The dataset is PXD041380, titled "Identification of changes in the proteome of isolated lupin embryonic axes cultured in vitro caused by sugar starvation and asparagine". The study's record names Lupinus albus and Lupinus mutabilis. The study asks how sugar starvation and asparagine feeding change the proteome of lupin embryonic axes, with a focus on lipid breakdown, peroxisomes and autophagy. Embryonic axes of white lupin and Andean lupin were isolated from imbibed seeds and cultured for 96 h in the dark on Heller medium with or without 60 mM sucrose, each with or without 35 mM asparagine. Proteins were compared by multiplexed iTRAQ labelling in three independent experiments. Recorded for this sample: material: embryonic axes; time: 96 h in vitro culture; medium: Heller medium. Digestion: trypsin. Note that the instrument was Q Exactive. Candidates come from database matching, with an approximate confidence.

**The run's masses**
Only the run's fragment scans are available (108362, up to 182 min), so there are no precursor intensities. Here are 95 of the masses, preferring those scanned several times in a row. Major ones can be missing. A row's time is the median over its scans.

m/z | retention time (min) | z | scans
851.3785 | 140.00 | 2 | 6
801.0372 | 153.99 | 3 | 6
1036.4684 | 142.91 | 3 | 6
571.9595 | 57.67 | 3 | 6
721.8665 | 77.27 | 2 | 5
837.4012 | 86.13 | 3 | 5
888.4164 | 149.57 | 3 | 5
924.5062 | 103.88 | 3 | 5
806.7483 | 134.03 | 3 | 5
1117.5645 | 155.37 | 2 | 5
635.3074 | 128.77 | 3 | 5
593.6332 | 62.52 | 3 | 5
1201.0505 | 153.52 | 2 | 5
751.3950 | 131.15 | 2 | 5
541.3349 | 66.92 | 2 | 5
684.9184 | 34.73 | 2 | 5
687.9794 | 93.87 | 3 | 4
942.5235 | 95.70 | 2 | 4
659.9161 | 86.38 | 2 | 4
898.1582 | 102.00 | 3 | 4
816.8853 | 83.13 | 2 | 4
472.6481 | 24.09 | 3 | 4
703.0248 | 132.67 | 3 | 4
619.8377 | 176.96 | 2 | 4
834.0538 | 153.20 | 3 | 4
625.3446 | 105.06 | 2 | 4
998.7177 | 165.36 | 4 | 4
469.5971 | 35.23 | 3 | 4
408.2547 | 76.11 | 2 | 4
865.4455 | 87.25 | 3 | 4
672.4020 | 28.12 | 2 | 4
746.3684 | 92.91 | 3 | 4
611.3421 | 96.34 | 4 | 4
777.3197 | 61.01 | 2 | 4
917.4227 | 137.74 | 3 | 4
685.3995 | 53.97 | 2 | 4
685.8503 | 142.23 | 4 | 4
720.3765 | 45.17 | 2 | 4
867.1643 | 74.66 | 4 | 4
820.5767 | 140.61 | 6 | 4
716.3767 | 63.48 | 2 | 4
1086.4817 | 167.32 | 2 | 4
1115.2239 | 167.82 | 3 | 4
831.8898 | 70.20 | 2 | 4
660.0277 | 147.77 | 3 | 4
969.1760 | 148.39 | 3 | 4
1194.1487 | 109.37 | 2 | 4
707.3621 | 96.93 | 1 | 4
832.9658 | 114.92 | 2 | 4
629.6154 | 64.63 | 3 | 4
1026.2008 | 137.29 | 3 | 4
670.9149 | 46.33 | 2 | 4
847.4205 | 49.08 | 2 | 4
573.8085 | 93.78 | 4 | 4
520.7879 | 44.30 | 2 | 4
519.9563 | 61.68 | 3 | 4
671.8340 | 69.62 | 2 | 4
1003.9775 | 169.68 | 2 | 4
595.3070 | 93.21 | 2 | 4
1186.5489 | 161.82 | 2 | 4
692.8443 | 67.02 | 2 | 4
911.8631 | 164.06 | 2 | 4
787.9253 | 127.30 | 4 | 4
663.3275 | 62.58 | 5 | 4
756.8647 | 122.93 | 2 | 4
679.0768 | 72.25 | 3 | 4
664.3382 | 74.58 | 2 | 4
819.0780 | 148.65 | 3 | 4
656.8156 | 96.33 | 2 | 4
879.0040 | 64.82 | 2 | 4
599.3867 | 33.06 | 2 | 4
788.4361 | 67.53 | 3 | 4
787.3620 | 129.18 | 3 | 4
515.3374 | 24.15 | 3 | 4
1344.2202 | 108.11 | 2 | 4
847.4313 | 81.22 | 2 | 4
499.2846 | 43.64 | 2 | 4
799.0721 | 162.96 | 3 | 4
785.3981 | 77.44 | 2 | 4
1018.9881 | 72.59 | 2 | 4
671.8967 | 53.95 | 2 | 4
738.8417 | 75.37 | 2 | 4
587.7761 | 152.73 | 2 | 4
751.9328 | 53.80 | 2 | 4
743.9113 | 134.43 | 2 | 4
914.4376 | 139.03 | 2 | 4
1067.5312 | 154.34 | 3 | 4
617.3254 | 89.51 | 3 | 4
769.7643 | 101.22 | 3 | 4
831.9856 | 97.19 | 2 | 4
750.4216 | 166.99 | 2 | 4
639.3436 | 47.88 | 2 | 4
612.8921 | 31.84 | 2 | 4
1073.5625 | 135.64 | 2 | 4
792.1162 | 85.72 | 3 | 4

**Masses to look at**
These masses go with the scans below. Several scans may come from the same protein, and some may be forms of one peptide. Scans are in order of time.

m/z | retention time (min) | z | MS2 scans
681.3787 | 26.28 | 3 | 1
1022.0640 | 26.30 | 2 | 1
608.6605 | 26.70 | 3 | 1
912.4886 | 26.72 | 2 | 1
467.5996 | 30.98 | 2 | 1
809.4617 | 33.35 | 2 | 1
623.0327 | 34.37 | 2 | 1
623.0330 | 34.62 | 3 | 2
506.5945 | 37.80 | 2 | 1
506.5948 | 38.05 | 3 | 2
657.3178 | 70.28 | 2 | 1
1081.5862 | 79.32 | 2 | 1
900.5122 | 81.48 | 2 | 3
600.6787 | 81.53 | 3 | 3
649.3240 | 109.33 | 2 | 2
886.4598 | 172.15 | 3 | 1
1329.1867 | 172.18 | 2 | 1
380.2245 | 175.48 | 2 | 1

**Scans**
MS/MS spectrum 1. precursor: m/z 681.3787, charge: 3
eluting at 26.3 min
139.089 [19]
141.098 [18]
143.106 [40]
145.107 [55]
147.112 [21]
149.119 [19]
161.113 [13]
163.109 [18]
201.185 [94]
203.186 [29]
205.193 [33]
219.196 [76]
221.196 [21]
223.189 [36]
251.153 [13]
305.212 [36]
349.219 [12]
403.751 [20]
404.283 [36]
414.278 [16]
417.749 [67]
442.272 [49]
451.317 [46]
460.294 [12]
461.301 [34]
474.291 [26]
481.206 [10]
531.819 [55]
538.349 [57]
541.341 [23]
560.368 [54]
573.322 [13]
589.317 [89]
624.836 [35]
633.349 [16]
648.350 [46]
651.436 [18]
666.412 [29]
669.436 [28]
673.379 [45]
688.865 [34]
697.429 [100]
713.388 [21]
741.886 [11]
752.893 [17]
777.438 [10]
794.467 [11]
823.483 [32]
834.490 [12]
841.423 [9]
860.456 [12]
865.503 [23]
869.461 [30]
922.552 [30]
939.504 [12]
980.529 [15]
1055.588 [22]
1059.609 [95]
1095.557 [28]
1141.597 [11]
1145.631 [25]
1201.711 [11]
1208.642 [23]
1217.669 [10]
Top candidate: [iTRAQ8plex]-VGVHHLDDAQQSK[iTRAQ8plex] (0.99)
Protein: Putative transcription factor WD40-like family (Lalb_Chr04g0264341, A0A6A4QR20, Lupinus albus)
Marked peaks:
mz,ion
305.212,whole tag
349.219,b4 2+
404.283,b1
417.749,b5 2+
451.317,y1
461.301,b2
474.291,b6 2+
481.206,int. HLDD
538.349,y2
560.368,b3
589.317,b8 2+
624.836,b9 2+
666.412,y3
669.436,a4
688.865,b10 2+
697.429,b4
741.886,y10 2+
752.893,b11 2+
777.438,y4-NH3
794.467,y4
834.490,b5
865.503,y5
980.529,y6
1095.557,y7
1208.642,y8

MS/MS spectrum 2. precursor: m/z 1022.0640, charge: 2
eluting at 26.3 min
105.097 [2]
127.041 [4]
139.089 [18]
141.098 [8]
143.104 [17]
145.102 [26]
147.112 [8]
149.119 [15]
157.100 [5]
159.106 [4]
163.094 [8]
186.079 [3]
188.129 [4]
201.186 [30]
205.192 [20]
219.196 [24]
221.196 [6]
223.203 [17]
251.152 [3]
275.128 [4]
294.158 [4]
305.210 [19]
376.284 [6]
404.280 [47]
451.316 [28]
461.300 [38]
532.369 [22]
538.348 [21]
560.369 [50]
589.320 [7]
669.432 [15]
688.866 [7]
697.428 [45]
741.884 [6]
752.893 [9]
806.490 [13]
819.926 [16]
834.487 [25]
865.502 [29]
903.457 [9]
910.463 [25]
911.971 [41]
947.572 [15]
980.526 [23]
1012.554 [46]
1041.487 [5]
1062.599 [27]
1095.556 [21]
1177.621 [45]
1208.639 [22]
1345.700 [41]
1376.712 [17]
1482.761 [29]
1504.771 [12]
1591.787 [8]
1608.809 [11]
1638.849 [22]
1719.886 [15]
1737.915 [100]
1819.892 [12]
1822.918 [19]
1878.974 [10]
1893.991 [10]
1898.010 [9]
Top candidate: [iTRAQ8plex]-VGVHHLDDAQQSK[iTRAQ8plex] as its M+1 isotope (0.99)
Protein: Putative transcription factor WD40-like family (Lalb_Chr04g0264341, A0A6A4QR20, Lupinus albus)
Marked peaks:
mz,ion
305.210,whole tag
376.284,a1
404.280,b1
451.316,y1
461.300,b2
532.369,a3
538.348,y2
560.369,b3
589.320,b8 2+
669.432,a4
688.866,b10 2+
697.428,b4
741.884,y10 2+
752.893,b11 2+
806.490,a5
819.926,y12 2+
834.487,b5
865.502,y5
947.572,b6
980.526,y6
1012.554,parent-H2O 2+
1062.599,b7
1095.556,y7
1177.621,b8
1208.639,y8
1345.700,y9
1376.712,b10
1482.761,y10
1504.771,b11
1638.849,y12

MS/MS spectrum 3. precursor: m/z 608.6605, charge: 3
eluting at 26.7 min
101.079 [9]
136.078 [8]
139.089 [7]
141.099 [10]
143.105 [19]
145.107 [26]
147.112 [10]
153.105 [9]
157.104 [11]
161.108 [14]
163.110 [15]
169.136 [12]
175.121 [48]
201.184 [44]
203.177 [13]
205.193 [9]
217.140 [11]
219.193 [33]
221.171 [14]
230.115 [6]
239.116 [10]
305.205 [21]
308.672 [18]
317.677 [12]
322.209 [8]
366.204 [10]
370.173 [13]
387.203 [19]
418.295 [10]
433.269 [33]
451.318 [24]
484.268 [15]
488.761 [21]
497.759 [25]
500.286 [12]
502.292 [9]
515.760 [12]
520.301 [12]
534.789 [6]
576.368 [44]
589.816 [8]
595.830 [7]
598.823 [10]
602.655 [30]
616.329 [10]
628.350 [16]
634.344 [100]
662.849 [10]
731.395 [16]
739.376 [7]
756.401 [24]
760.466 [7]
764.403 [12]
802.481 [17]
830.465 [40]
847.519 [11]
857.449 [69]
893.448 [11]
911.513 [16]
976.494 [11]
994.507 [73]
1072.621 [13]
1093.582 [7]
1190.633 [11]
Top candidate: [iTRAQ8plex]-QSNPVHTQQLPDR (0.99)
Protein: Putative transcription factor WD40-like family (Lalb_Chr04g0264341, A0A6A4QR20, Lupinus albus)
Marked peaks:
mz,ion
175.121,y1
230.115,int. TQ
239.116,int. HT
370.173,y3-NH3
387.203,y3
433.269,b1
484.268,b6 2+
488.761,y8-H2O 2+
497.759,y8 2+
500.286,y4
502.292,b2-H2O
520.301,b2
534.789,b7 2+
589.816,b8-H2O 2+
598.823,b8 2+
602.655,parent-H2O 3+
616.329,b3-H2O
628.350,y5
634.344,b3
662.849,b9 2+
731.395,b4
739.376,y6-NH3
756.401,y6
830.465,b5
857.449,y7
976.494,y8-H2O
994.507,y8
1093.582,y9
1190.633,y10

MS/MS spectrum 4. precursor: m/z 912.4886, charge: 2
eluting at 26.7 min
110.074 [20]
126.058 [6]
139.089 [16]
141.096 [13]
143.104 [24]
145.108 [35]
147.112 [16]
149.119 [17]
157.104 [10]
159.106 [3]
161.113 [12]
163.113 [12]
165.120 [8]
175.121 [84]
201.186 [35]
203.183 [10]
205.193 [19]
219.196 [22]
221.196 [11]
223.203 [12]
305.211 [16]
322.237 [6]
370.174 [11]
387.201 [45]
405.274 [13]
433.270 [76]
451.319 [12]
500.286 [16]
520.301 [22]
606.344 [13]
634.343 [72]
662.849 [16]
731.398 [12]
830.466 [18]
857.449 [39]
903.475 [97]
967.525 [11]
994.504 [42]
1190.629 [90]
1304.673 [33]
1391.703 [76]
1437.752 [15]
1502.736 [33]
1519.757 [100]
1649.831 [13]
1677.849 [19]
Same neutral mass as scan 3, at another charge and at about the same time. Shared peaks include that scan's b5, b9 2+, y1, y3, y4, y7, y8 and y10.
Top candidate: [iTRAQ8plex]-QSNPVHTQQLPDR (0.99)
Protein: Putative transcription factor WD40-like family (Lalb_Chr04g0264341, A0A6A4QR20, Lupinus albus)
Marked peaks:
mz,ion
110.074,immonium H
175.121,y1
305.211,whole tag
370.174,y3-NH3
387.201,y3
405.274,a1
433.270,b1
500.286,y4
520.301,b2
606.344,a3
634.343,b3
662.849,b9 2+
731.398,b4
830.466,b5
857.449,y7
903.475,parent-H2O 2+
967.525,b6
994.504,y8
1190.629,y10
1304.673,y11
1391.703,y12
1437.752,b10
1649.831,b12

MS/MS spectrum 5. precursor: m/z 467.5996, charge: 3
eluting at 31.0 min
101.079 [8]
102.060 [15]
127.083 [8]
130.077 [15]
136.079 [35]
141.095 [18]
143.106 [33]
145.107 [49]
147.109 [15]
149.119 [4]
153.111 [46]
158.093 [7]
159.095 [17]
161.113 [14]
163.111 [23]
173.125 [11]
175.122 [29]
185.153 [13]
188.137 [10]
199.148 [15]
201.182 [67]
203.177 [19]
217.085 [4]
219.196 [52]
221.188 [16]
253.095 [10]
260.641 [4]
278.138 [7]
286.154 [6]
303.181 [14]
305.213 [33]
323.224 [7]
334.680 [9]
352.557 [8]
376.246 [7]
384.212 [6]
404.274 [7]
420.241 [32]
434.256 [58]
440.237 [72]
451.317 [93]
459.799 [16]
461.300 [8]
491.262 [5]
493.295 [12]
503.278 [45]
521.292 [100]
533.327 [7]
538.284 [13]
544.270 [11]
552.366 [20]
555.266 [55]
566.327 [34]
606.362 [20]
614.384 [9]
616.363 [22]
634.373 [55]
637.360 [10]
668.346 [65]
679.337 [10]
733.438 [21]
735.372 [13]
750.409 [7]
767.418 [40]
Top candidate: [iTRAQ8plex]-ESIVIDHQR (0.99)
Protein: ER membrane protein complex subunit 1 (Lalb_Chr08g0243161, A0A6A4Q6J2, Lupinus albus)
Marked peaks:
mz,ion
158.093,y1-NH3
175.122,y1
253.095,int. DH
278.138,y4 2+
286.154,y2-NH3
303.181,y2
305.213,whole tag
334.680,y5 2+
384.212,y6 2+
434.256,b1
440.237,y3
493.295,a2
503.278,b2-H2O
521.292,b2
555.266,y4
616.363,b3-H2O
634.373,b3
668.346,y5
733.438,b4
767.418,y6

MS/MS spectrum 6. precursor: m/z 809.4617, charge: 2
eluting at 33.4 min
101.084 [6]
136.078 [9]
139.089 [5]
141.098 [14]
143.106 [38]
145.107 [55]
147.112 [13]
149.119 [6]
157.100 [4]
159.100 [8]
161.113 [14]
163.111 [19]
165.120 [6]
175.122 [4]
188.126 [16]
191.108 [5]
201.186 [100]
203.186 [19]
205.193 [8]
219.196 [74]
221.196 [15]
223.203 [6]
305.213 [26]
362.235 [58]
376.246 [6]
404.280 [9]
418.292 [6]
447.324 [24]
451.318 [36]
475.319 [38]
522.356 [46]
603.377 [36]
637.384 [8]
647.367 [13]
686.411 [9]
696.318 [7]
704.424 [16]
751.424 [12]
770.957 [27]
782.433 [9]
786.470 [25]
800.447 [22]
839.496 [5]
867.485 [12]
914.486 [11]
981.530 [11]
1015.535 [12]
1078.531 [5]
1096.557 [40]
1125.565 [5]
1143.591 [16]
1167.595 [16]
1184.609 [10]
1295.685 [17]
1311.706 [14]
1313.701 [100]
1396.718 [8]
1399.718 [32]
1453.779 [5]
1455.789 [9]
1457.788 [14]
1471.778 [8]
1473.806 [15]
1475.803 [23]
Top candidate: [iTRAQ8plex]-GIQTYNDAK[iTRAQ8plex] (0.90)
Protein: Calreticulin (Lalb_Chr19g0138391, A0A6A4P3V1, Lupinus albus)
Marked peaks:
mz,ion
136.078,immonium Y
305.213,whole tag
362.235,b1
447.324,a2
451.318,y1
475.319,b2
522.356,y2
603.377,b3
637.384,y3
686.411,b4-H2O
704.424,b4
751.424,y4
800.447,parent-H2O 2+
839.496,a5
867.485,b5
914.486,y5
981.530,b6
1015.535,y6
1096.557,b7
1143.591,y7
1167.595,b8

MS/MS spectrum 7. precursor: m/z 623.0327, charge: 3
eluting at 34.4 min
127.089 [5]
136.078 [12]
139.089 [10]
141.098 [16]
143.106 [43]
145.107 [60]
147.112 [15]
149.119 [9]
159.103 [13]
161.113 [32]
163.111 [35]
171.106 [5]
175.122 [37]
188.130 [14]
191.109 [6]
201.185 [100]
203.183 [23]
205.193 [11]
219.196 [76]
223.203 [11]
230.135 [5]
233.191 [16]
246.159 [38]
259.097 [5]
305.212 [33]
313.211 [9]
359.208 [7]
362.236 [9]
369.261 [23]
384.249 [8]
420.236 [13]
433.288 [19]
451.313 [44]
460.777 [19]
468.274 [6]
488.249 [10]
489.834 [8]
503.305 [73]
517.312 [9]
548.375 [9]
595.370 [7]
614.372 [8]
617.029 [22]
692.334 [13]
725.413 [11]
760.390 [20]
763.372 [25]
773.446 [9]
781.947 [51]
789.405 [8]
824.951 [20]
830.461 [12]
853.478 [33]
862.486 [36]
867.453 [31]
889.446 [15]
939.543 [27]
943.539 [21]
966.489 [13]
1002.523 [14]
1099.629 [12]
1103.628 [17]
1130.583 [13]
Top candidate: [iTRAQ8plex]-K[iTRAQ8plex]QLENETIQR (0.90)
Protein: Sucrose-phosphate synthase (LLUT_LOCUS31532, A0AAV1Y905, Lupinus luteus)
Marked peaks:
mz,ion
175.122,y1
305.212,whole tag
369.261,b1 2+
433.288,b2 2+
489.834,b3 2+
517.312,y4
617.029,parent-H2O 3+
760.390,y6
889.446,y7
1002.523,y8
1130.583,y9

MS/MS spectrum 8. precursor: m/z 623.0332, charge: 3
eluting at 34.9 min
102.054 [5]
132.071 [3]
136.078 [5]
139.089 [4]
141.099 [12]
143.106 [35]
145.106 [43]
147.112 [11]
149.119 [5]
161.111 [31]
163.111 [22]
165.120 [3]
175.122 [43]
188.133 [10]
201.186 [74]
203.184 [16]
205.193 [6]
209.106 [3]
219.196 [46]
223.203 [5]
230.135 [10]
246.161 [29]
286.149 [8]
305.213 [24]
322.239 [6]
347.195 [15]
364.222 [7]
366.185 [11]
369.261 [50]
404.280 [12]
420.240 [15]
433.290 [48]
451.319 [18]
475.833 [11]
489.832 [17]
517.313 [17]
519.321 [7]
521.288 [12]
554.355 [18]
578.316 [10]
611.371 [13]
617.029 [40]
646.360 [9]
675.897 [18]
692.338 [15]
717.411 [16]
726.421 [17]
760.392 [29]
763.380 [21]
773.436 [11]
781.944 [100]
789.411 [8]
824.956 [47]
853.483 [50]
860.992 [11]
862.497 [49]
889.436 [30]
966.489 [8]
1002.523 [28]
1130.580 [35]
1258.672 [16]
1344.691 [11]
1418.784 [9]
The same precursor as scan 7. Shared peaks include that scan's b2 2+, b3 2+, y1, y4, y6, y7, y8 and y9.
Top candidate: [iTRAQ8plex]-K[iTRAQ8plex]QLENETIQR (0.99)
Protein: Sucrose-phosphate synthase (LLUT_LOCUS31532, A0AAV1Y905, Lupinus luteus)
Marked peaks:
mz,ion
102.054,immonium E
175.122,y1
286.149,y2-NH3
305.213,whole tag
369.261,b1 2+
433.290,b2 2+
489.832,b3 2+
517.313,y4
554.355,b4 2+
611.371,b5 2+
617.029,parent-H2O 3+
646.360,y5
675.897,b6 2+
717.411,b7-H2O 2+
726.421,b7 2+
760.392,y6
889.436,y7
1002.523,y8
1130.580,y9

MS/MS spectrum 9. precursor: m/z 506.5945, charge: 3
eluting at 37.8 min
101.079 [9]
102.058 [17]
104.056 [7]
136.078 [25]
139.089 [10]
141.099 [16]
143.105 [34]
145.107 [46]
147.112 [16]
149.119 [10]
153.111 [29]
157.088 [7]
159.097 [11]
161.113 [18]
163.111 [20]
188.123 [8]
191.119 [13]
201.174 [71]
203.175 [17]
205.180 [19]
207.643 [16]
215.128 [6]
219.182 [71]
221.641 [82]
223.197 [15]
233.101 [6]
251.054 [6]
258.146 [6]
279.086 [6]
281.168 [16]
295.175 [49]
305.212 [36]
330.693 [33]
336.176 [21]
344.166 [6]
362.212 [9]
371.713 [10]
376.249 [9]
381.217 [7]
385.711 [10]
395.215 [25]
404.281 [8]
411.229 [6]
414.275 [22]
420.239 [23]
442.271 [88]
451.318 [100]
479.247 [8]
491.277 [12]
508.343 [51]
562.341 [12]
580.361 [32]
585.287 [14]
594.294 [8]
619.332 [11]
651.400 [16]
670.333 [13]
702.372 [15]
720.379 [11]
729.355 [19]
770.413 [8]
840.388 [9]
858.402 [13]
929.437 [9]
Top candidate: [iTRAQ8plex]-HFAEC[Methylthio]EK[iTRAQ8plex] (0.99)
Protein: Extensin domain-containing protein (Lalb_Chr02g0144471, A0A6A4QUU2, Lupinus albus)
Marked peaks:
mz,ion
221.641,b1 2+
295.175,b2 2+
305.212,whole tag
330.693,b3 2+
395.215,b4 2+
414.275,a1
442.271,b1
451.318,y1
580.361,y2
729.355,y3
840.388,y4-H2O
858.402,y4
929.437,y5

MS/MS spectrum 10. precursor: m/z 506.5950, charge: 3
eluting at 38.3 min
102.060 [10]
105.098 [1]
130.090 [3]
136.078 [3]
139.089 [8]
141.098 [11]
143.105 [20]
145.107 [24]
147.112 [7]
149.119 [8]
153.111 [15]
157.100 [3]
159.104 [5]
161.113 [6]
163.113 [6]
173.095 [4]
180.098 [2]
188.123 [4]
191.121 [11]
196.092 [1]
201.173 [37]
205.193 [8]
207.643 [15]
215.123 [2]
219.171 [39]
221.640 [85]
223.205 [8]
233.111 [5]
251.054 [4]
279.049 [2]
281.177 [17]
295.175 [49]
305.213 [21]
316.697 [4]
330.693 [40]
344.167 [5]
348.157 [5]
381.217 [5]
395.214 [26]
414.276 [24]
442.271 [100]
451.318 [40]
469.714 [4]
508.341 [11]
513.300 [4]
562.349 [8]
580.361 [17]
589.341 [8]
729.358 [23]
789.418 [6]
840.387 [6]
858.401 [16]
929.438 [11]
The same precursor as scan 9. Shared peaks include that scan's b2 2+, b3 2+, b4 2+, y1, y2, y3, y4 and y5.
Top candidate: [iTRAQ8plex]-HFAEC[Methylthio]EK[iTRAQ8plex] (0.99)
Protein: Extensin domain-containing protein (Lalb_Chr02g0144471, A0A6A4QUU2, Lupinus albus)
Marked peaks:
mz,ion
221.640,b1 2+
251.054,int. EC[Methylthio]-CO
279.049,int. EC[Methylthio]
295.175,b2 2+
305.213,whole tag
330.693,b3 2+
348.157,int. FAE
395.214,b4 2+
414.276,a1
442.271,b1
451.318,y1
469.714,b5 2+
562.349,y2-H2O
580.361,y2
589.341,b2
729.358,y3
789.418,b4
840.387,y4-H2O
858.401,y4
929.438,y5

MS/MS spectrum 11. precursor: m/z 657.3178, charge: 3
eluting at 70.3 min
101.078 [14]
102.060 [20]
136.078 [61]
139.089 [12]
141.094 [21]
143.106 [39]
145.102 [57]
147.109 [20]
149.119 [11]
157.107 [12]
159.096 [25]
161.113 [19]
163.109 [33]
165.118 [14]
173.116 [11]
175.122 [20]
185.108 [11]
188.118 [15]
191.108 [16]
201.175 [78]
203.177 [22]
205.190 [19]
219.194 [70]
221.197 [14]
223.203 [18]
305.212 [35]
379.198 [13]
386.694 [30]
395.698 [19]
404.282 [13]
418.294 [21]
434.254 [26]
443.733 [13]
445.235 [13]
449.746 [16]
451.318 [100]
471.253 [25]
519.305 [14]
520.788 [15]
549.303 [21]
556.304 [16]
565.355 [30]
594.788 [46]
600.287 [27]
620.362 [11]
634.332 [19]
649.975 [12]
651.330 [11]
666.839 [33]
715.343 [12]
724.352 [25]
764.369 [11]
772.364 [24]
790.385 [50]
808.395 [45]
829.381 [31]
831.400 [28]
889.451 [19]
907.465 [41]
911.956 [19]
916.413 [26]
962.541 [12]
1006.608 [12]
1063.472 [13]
Top candidate: unassigned

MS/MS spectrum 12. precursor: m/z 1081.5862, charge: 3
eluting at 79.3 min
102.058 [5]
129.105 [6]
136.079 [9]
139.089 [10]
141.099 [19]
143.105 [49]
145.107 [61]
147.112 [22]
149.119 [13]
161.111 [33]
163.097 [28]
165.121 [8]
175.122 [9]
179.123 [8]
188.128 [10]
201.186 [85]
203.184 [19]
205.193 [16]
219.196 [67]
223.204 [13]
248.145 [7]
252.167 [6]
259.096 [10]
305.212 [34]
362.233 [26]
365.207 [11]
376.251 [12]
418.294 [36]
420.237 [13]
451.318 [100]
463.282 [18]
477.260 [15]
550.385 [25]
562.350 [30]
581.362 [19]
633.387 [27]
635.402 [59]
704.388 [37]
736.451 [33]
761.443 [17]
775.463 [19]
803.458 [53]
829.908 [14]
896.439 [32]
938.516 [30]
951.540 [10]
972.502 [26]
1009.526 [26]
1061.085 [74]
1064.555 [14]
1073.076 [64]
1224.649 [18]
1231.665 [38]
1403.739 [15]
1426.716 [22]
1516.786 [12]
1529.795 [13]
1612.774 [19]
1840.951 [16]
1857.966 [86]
Top candidate: unassigned
Part of the spectrum fits: [iTRAQ8plex]-GTVATGFTANSDGEVK[iTRAQ8plex] (2+, m/z 1081.59): y1 451.318, b2 463.282, y2 550.385, b3 562.350, b4 633.387, y4 736.451, b10 1224.649, b12 1426.716, b14 1612.774

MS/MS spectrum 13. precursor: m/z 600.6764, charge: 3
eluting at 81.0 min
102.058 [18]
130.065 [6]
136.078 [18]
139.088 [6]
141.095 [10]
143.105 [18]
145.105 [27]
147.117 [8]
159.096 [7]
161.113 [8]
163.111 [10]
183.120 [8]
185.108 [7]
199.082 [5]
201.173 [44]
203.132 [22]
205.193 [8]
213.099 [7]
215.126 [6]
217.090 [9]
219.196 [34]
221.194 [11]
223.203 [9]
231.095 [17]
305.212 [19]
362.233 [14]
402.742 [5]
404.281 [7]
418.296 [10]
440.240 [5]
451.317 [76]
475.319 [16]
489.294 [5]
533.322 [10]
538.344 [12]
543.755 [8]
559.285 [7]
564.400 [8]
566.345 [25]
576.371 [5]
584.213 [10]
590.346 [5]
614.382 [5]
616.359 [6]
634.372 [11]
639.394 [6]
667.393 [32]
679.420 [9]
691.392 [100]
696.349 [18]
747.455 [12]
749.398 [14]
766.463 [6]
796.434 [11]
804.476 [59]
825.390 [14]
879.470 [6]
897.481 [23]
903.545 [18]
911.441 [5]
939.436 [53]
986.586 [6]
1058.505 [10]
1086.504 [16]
Top candidate: [iTRAQ8plex]-GLTDLVTETDK[iTRAQ8plex] (0.99)
Protein: Inositol-1-monophosphatase (Lalb_Chr11g0072281, A0A6A5P7P4, Lupinus albus)
Marked peaks:
mz,ion
305.212,whole tag
362.233,b1
440.240,y5-H2O 2+
451.317,y1
475.319,b2
566.345,y2
576.371,b3
667.393,y3
691.392,b4
796.434,y4
804.476,b5
879.470,y5-H2O
897.481,y5
903.545,b6
986.586,b7-H2O

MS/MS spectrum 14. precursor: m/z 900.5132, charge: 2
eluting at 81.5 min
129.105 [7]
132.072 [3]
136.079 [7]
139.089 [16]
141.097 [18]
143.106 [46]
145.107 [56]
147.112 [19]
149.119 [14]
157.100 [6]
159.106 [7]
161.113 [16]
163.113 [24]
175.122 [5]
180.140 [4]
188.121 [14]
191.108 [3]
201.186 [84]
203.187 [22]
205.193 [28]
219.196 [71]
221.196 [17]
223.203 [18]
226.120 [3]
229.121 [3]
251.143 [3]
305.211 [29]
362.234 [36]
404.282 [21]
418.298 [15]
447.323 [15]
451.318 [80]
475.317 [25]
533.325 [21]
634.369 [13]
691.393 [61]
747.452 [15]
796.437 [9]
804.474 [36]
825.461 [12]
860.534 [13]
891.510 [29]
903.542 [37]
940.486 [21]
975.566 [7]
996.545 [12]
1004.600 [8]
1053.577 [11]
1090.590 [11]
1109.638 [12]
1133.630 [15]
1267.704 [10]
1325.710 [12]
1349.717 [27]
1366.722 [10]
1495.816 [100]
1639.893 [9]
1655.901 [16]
The same neutral mass as scan 13, at another charge and at about the same time. Recurring here: scan 13's b1, b2, b4, b5, b6, y1 and y4.
Top candidate: [iTRAQ8plex]-GLTDLVTETDK[iTRAQ8plex] (0.99)
Protein: Inositol-1-monophosphatase (Lalb_Chr11g0072281, A0A6A5P7P4, Lupinus albus)
Marked peaks:
mz,ion
305.211,whole tag
362.234,b1
447.323,a2
451.318,y1
475.317,b2
691.393,b4
796.437,y4
804.474,b5
891.510,parent-H2O 2+
903.542,b6
996.545,y6
1004.600,b7
1109.638,y7
1133.630,b8
1325.710,y9
1349.717,b10

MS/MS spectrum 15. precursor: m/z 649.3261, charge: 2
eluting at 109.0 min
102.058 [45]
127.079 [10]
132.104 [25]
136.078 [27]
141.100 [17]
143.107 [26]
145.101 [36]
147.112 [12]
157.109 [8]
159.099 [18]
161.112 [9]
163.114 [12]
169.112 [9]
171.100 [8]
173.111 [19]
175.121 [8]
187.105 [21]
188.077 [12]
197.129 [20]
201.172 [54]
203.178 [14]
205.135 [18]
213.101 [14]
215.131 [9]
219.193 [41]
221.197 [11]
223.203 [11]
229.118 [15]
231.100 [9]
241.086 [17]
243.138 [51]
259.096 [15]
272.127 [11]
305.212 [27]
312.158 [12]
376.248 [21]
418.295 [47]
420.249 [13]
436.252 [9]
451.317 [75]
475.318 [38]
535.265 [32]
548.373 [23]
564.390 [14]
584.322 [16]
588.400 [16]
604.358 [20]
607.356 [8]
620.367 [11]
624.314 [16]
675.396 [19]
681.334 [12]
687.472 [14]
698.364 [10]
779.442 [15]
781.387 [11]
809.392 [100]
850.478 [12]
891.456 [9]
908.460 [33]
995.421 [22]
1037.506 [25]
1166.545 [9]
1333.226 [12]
Top candidate: [iTRAQ8plex]-LGC[Methylthio]GQVEEL (0.99)
Protein: Putative NADH:ubiquinone reductase (H(+)-translocating) (Lalb_Chr03g0034981, A0A6A4QU62, Lupinus albus)
Marked peaks:
mz,ion
305.212,whole tag
418.295,b1
475.318,b2
624.314,b3
681.334,b4
809.392,b5
908.460,b6
1037.506,b7
1166.545,b8

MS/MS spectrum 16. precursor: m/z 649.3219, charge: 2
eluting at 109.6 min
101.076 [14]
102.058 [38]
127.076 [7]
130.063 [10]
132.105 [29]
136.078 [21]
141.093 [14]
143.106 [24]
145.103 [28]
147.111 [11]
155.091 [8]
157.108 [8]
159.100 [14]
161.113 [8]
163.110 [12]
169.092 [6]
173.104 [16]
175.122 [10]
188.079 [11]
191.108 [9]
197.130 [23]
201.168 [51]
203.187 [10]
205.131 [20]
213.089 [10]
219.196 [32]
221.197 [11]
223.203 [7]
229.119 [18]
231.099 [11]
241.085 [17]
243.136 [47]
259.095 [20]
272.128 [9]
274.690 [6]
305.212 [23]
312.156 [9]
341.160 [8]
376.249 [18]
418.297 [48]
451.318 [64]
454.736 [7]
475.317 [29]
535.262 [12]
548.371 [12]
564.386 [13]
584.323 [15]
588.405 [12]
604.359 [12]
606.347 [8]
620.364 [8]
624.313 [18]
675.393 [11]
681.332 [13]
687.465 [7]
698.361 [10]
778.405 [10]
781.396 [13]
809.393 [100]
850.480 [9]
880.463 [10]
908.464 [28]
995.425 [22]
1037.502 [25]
The same precursor as scan 15. The peaks in common include scan 15's b1, b2, b3, b4, b5, b6 and b7.
Top candidate: [iTRAQ8plex]-LGC[Methylthio]GQVEEL (0.99)
Protein: Putative NADH:ubiquinone reductase (H(+)-translocating) (Lalb_Chr03g0034981, A0A6A4QU62, Lupinus albus)
Marked peaks:
mz,ion
132.105,y1
243.136,y2-H2O
305.212,whole tag
418.297,b1
475.317,b2
624.313,b3
681.332,b4
781.396,a5
809.393,b5
880.463,a6
908.464,b6
1037.502,b7

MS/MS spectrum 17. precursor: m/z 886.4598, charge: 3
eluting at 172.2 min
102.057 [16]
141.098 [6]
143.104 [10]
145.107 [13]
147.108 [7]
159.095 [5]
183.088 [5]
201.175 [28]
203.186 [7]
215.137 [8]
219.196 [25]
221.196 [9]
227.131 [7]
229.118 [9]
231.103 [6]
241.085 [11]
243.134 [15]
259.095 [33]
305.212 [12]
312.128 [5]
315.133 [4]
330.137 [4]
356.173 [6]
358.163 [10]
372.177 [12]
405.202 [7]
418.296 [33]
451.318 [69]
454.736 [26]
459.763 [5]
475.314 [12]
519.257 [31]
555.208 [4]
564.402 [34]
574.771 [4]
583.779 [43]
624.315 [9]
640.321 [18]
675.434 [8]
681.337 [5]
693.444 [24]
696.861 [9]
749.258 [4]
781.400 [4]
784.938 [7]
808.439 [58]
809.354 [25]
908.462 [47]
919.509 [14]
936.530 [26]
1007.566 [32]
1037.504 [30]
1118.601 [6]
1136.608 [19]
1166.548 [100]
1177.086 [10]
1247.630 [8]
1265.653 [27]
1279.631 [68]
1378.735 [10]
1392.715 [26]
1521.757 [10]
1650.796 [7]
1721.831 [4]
Against scan 15, the neutral mass is about 1359.72 Da heavier. Shared peaks include scan 15's b1, b2, b3, b4, b6, b7 and b8.
Top candidate: [iTRAQ8plex]-LGC[Methylthio]GQVEELIEEAQDELK[iTRAQ8plex] (0.99)
Protein: Putative NADH:ubiquinone reductase (H(+)-translocating) (Lalb_Chr03g0034981, A0A6A4QU62, Lupinus albus)
Marked peaks:
mz,ion
215.137,int. EL-CO
229.118,int. VE
243.134,int. EL
305.212,whole tag
358.163,int. VEE
372.177,int. EEL
418.296,b1
451.318,y1
459.763,y5-H2O 2+
475.314,b2
564.402,y2
624.315,b3
675.434,y3-H2O
681.337,b4
693.444,y3
908.462,b6
919.509,y5-NH3
936.530,y5
1007.566,y6
1037.504,b7
1118.601,y7-H2O
1136.608,y7
1166.548,b8
1247.630,y8-H2O
1265.653,y8
1279.631,b9
1378.735,y9
1392.715,b10
1521.757,b11
1650.796,b12
1721.831,b13

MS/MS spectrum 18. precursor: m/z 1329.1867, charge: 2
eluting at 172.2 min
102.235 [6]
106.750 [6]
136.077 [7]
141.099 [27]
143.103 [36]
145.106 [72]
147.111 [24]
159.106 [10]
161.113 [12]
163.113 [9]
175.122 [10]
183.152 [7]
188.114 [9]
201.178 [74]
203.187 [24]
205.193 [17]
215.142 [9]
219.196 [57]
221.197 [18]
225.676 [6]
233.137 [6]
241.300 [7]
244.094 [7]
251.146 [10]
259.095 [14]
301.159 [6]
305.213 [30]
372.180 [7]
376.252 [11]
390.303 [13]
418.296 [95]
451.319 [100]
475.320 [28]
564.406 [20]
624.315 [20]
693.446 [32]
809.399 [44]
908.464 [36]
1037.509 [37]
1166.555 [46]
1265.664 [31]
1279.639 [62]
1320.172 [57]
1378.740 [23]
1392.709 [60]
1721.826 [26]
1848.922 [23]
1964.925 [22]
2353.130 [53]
Same neutral mass as scan 17, in a different charge state and at about the same time. The peaks in common include scan 17's b9, b10, b13, y1, y2, y3, y8 and y9.
Top candidate: [iTRAQ8plex]-LGC[Methylthio]GQVEELIEEAQDELK[iTRAQ8plex] (0.99)
Protein: Putative NADH:ubiquinone reductase (H(+)-translocating) (Lalb_Chr03g0034981, A0A6A4QU62, Lupinus albus)
Marked peaks:
mz,ion
244.094,int. QD
259.095,int. EE
305.213,whole tag
372.180,int. EEL
390.303,a1
418.296,b1
451.319,y1
475.320,b2
564.406,y2
624.315,b3
693.446,y3
809.399,b5
908.464,b6
1037.509,b7
1166.555,b8
1265.664,y8
1279.639,b9
1320.172,parent-H2O 2+
1378.740,y9
1392.709,b10
1721.826,b13
1964.925,b15

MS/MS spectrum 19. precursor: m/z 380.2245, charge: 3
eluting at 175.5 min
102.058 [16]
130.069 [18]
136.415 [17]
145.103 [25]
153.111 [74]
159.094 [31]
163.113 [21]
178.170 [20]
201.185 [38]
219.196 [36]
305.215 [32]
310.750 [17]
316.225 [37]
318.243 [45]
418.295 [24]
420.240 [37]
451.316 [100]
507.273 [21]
Top candidate: no reliable match

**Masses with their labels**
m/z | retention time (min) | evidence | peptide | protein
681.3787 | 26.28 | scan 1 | [iTRAQ8plex]-VGVHHLDDAQQSK[iTRAQ8plex] | Putative transcription factor WD40-like family (A0A6A4QR20)
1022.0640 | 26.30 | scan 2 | [iTRAQ8plex]-VGVHHLDDAQQSK[iTRAQ8plex] as its M+1 isotope | Putative transcription factor WD40-like family (A0A6A4QR20)
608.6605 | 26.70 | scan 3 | [iTRAQ8plex]-QSNPVHTQQLPDR | Putative transcription factor WD40-like family (A0A6A4QR20)
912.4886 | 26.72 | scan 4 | [iTRAQ8plex]-QSNPVHTQQLPDR | Putative transcription factor WD40-like family (A0A6A4QR20)
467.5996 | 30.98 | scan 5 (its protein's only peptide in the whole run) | [iTRAQ8plex]-ESIVIDHQR | ER membrane protein complex subunit 1 (A0A6A4Q6J2) (rests on one peptide)
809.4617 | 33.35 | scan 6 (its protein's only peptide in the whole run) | [iTRAQ8plex]-GIQTYNDAK[iTRAQ8plex] | Calreticulin (A0A6A4P3V1) (rests on one peptide)
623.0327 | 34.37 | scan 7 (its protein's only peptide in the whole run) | [iTRAQ8plex]-K[iTRAQ8plex]QLENETIQR | Sucrose-phosphate synthase (A0AAV1Y905) (rests on one peptide)
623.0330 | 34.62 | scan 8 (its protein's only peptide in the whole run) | [iTRAQ8plex]-K[iTRAQ8plex]QLENETIQR | Sucrose-phosphate synthase (A0AAV1Y905) (rests on one peptide)
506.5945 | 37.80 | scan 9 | [iTRAQ8plex]-HFAEC[Methylthio]EK[iTRAQ8plex] | Extensin domain-containing protein (A0A6A4QUU2)
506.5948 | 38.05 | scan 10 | [iTRAQ8plex]-HFAEC[Methylthio]EK[iTRAQ8plex] | Extensin domain-containing protein (A0A6A4QUU2)
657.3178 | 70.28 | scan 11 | not assigned | -
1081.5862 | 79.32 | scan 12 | not assigned | -
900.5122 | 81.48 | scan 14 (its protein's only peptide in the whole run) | [iTRAQ8plex]-GLTDLVTETDK[iTRAQ8plex] | Inositol-1-monophosphatase (A0A6A5P7P4) (rests on one peptide)
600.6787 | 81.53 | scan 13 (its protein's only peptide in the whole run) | [iTRAQ8plex]-GLTDLVTETDK[iTRAQ8plex] | Inositol-1-monophosphatase (A0A6A5P7P4) (rests on one peptide)
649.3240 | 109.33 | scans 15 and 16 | [iTRAQ8plex]-LGC[Methylthio]GQVEEL | Putative NADH:ubiquinone reductase (H(+)-translocating) (A0A6A4QU62)
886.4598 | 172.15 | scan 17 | [iTRAQ8plex]-LGC[Methylthio]GQVEELIEEAQDELK[iTRAQ8plex] | Putative NADH:ubiquinone reductase (H(+)-translocating) (A0A6A4QU62)
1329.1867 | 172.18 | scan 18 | [iTRAQ8plex]-LGC[Methylthio]GQVEELIEEAQDELK[iTRAQ8plex] | Putative NADH:ubiquinone reductase (H(+)-translocating) (A0A6A4QU62)
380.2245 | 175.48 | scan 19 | not assigned | -

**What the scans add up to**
- Scans 1, 2, 3 and 4: 2 peptides of Putative transcription factor WD40-like family (Lalb_Chr04g0264341, A0A6A4QR20, Lupinus albus). These scans cover residues 143-155 and 219-231 of its 347 residues.
- Scans 15, 16, 17 and 18: 2 peptides of Putative NADH:ubiquinone reductase (H(+)-translocating) (Lalb_Chr03g0034981, A0A6A4QU62, Lupinus albus). These scans cover residues 81-98 of its 167 residues.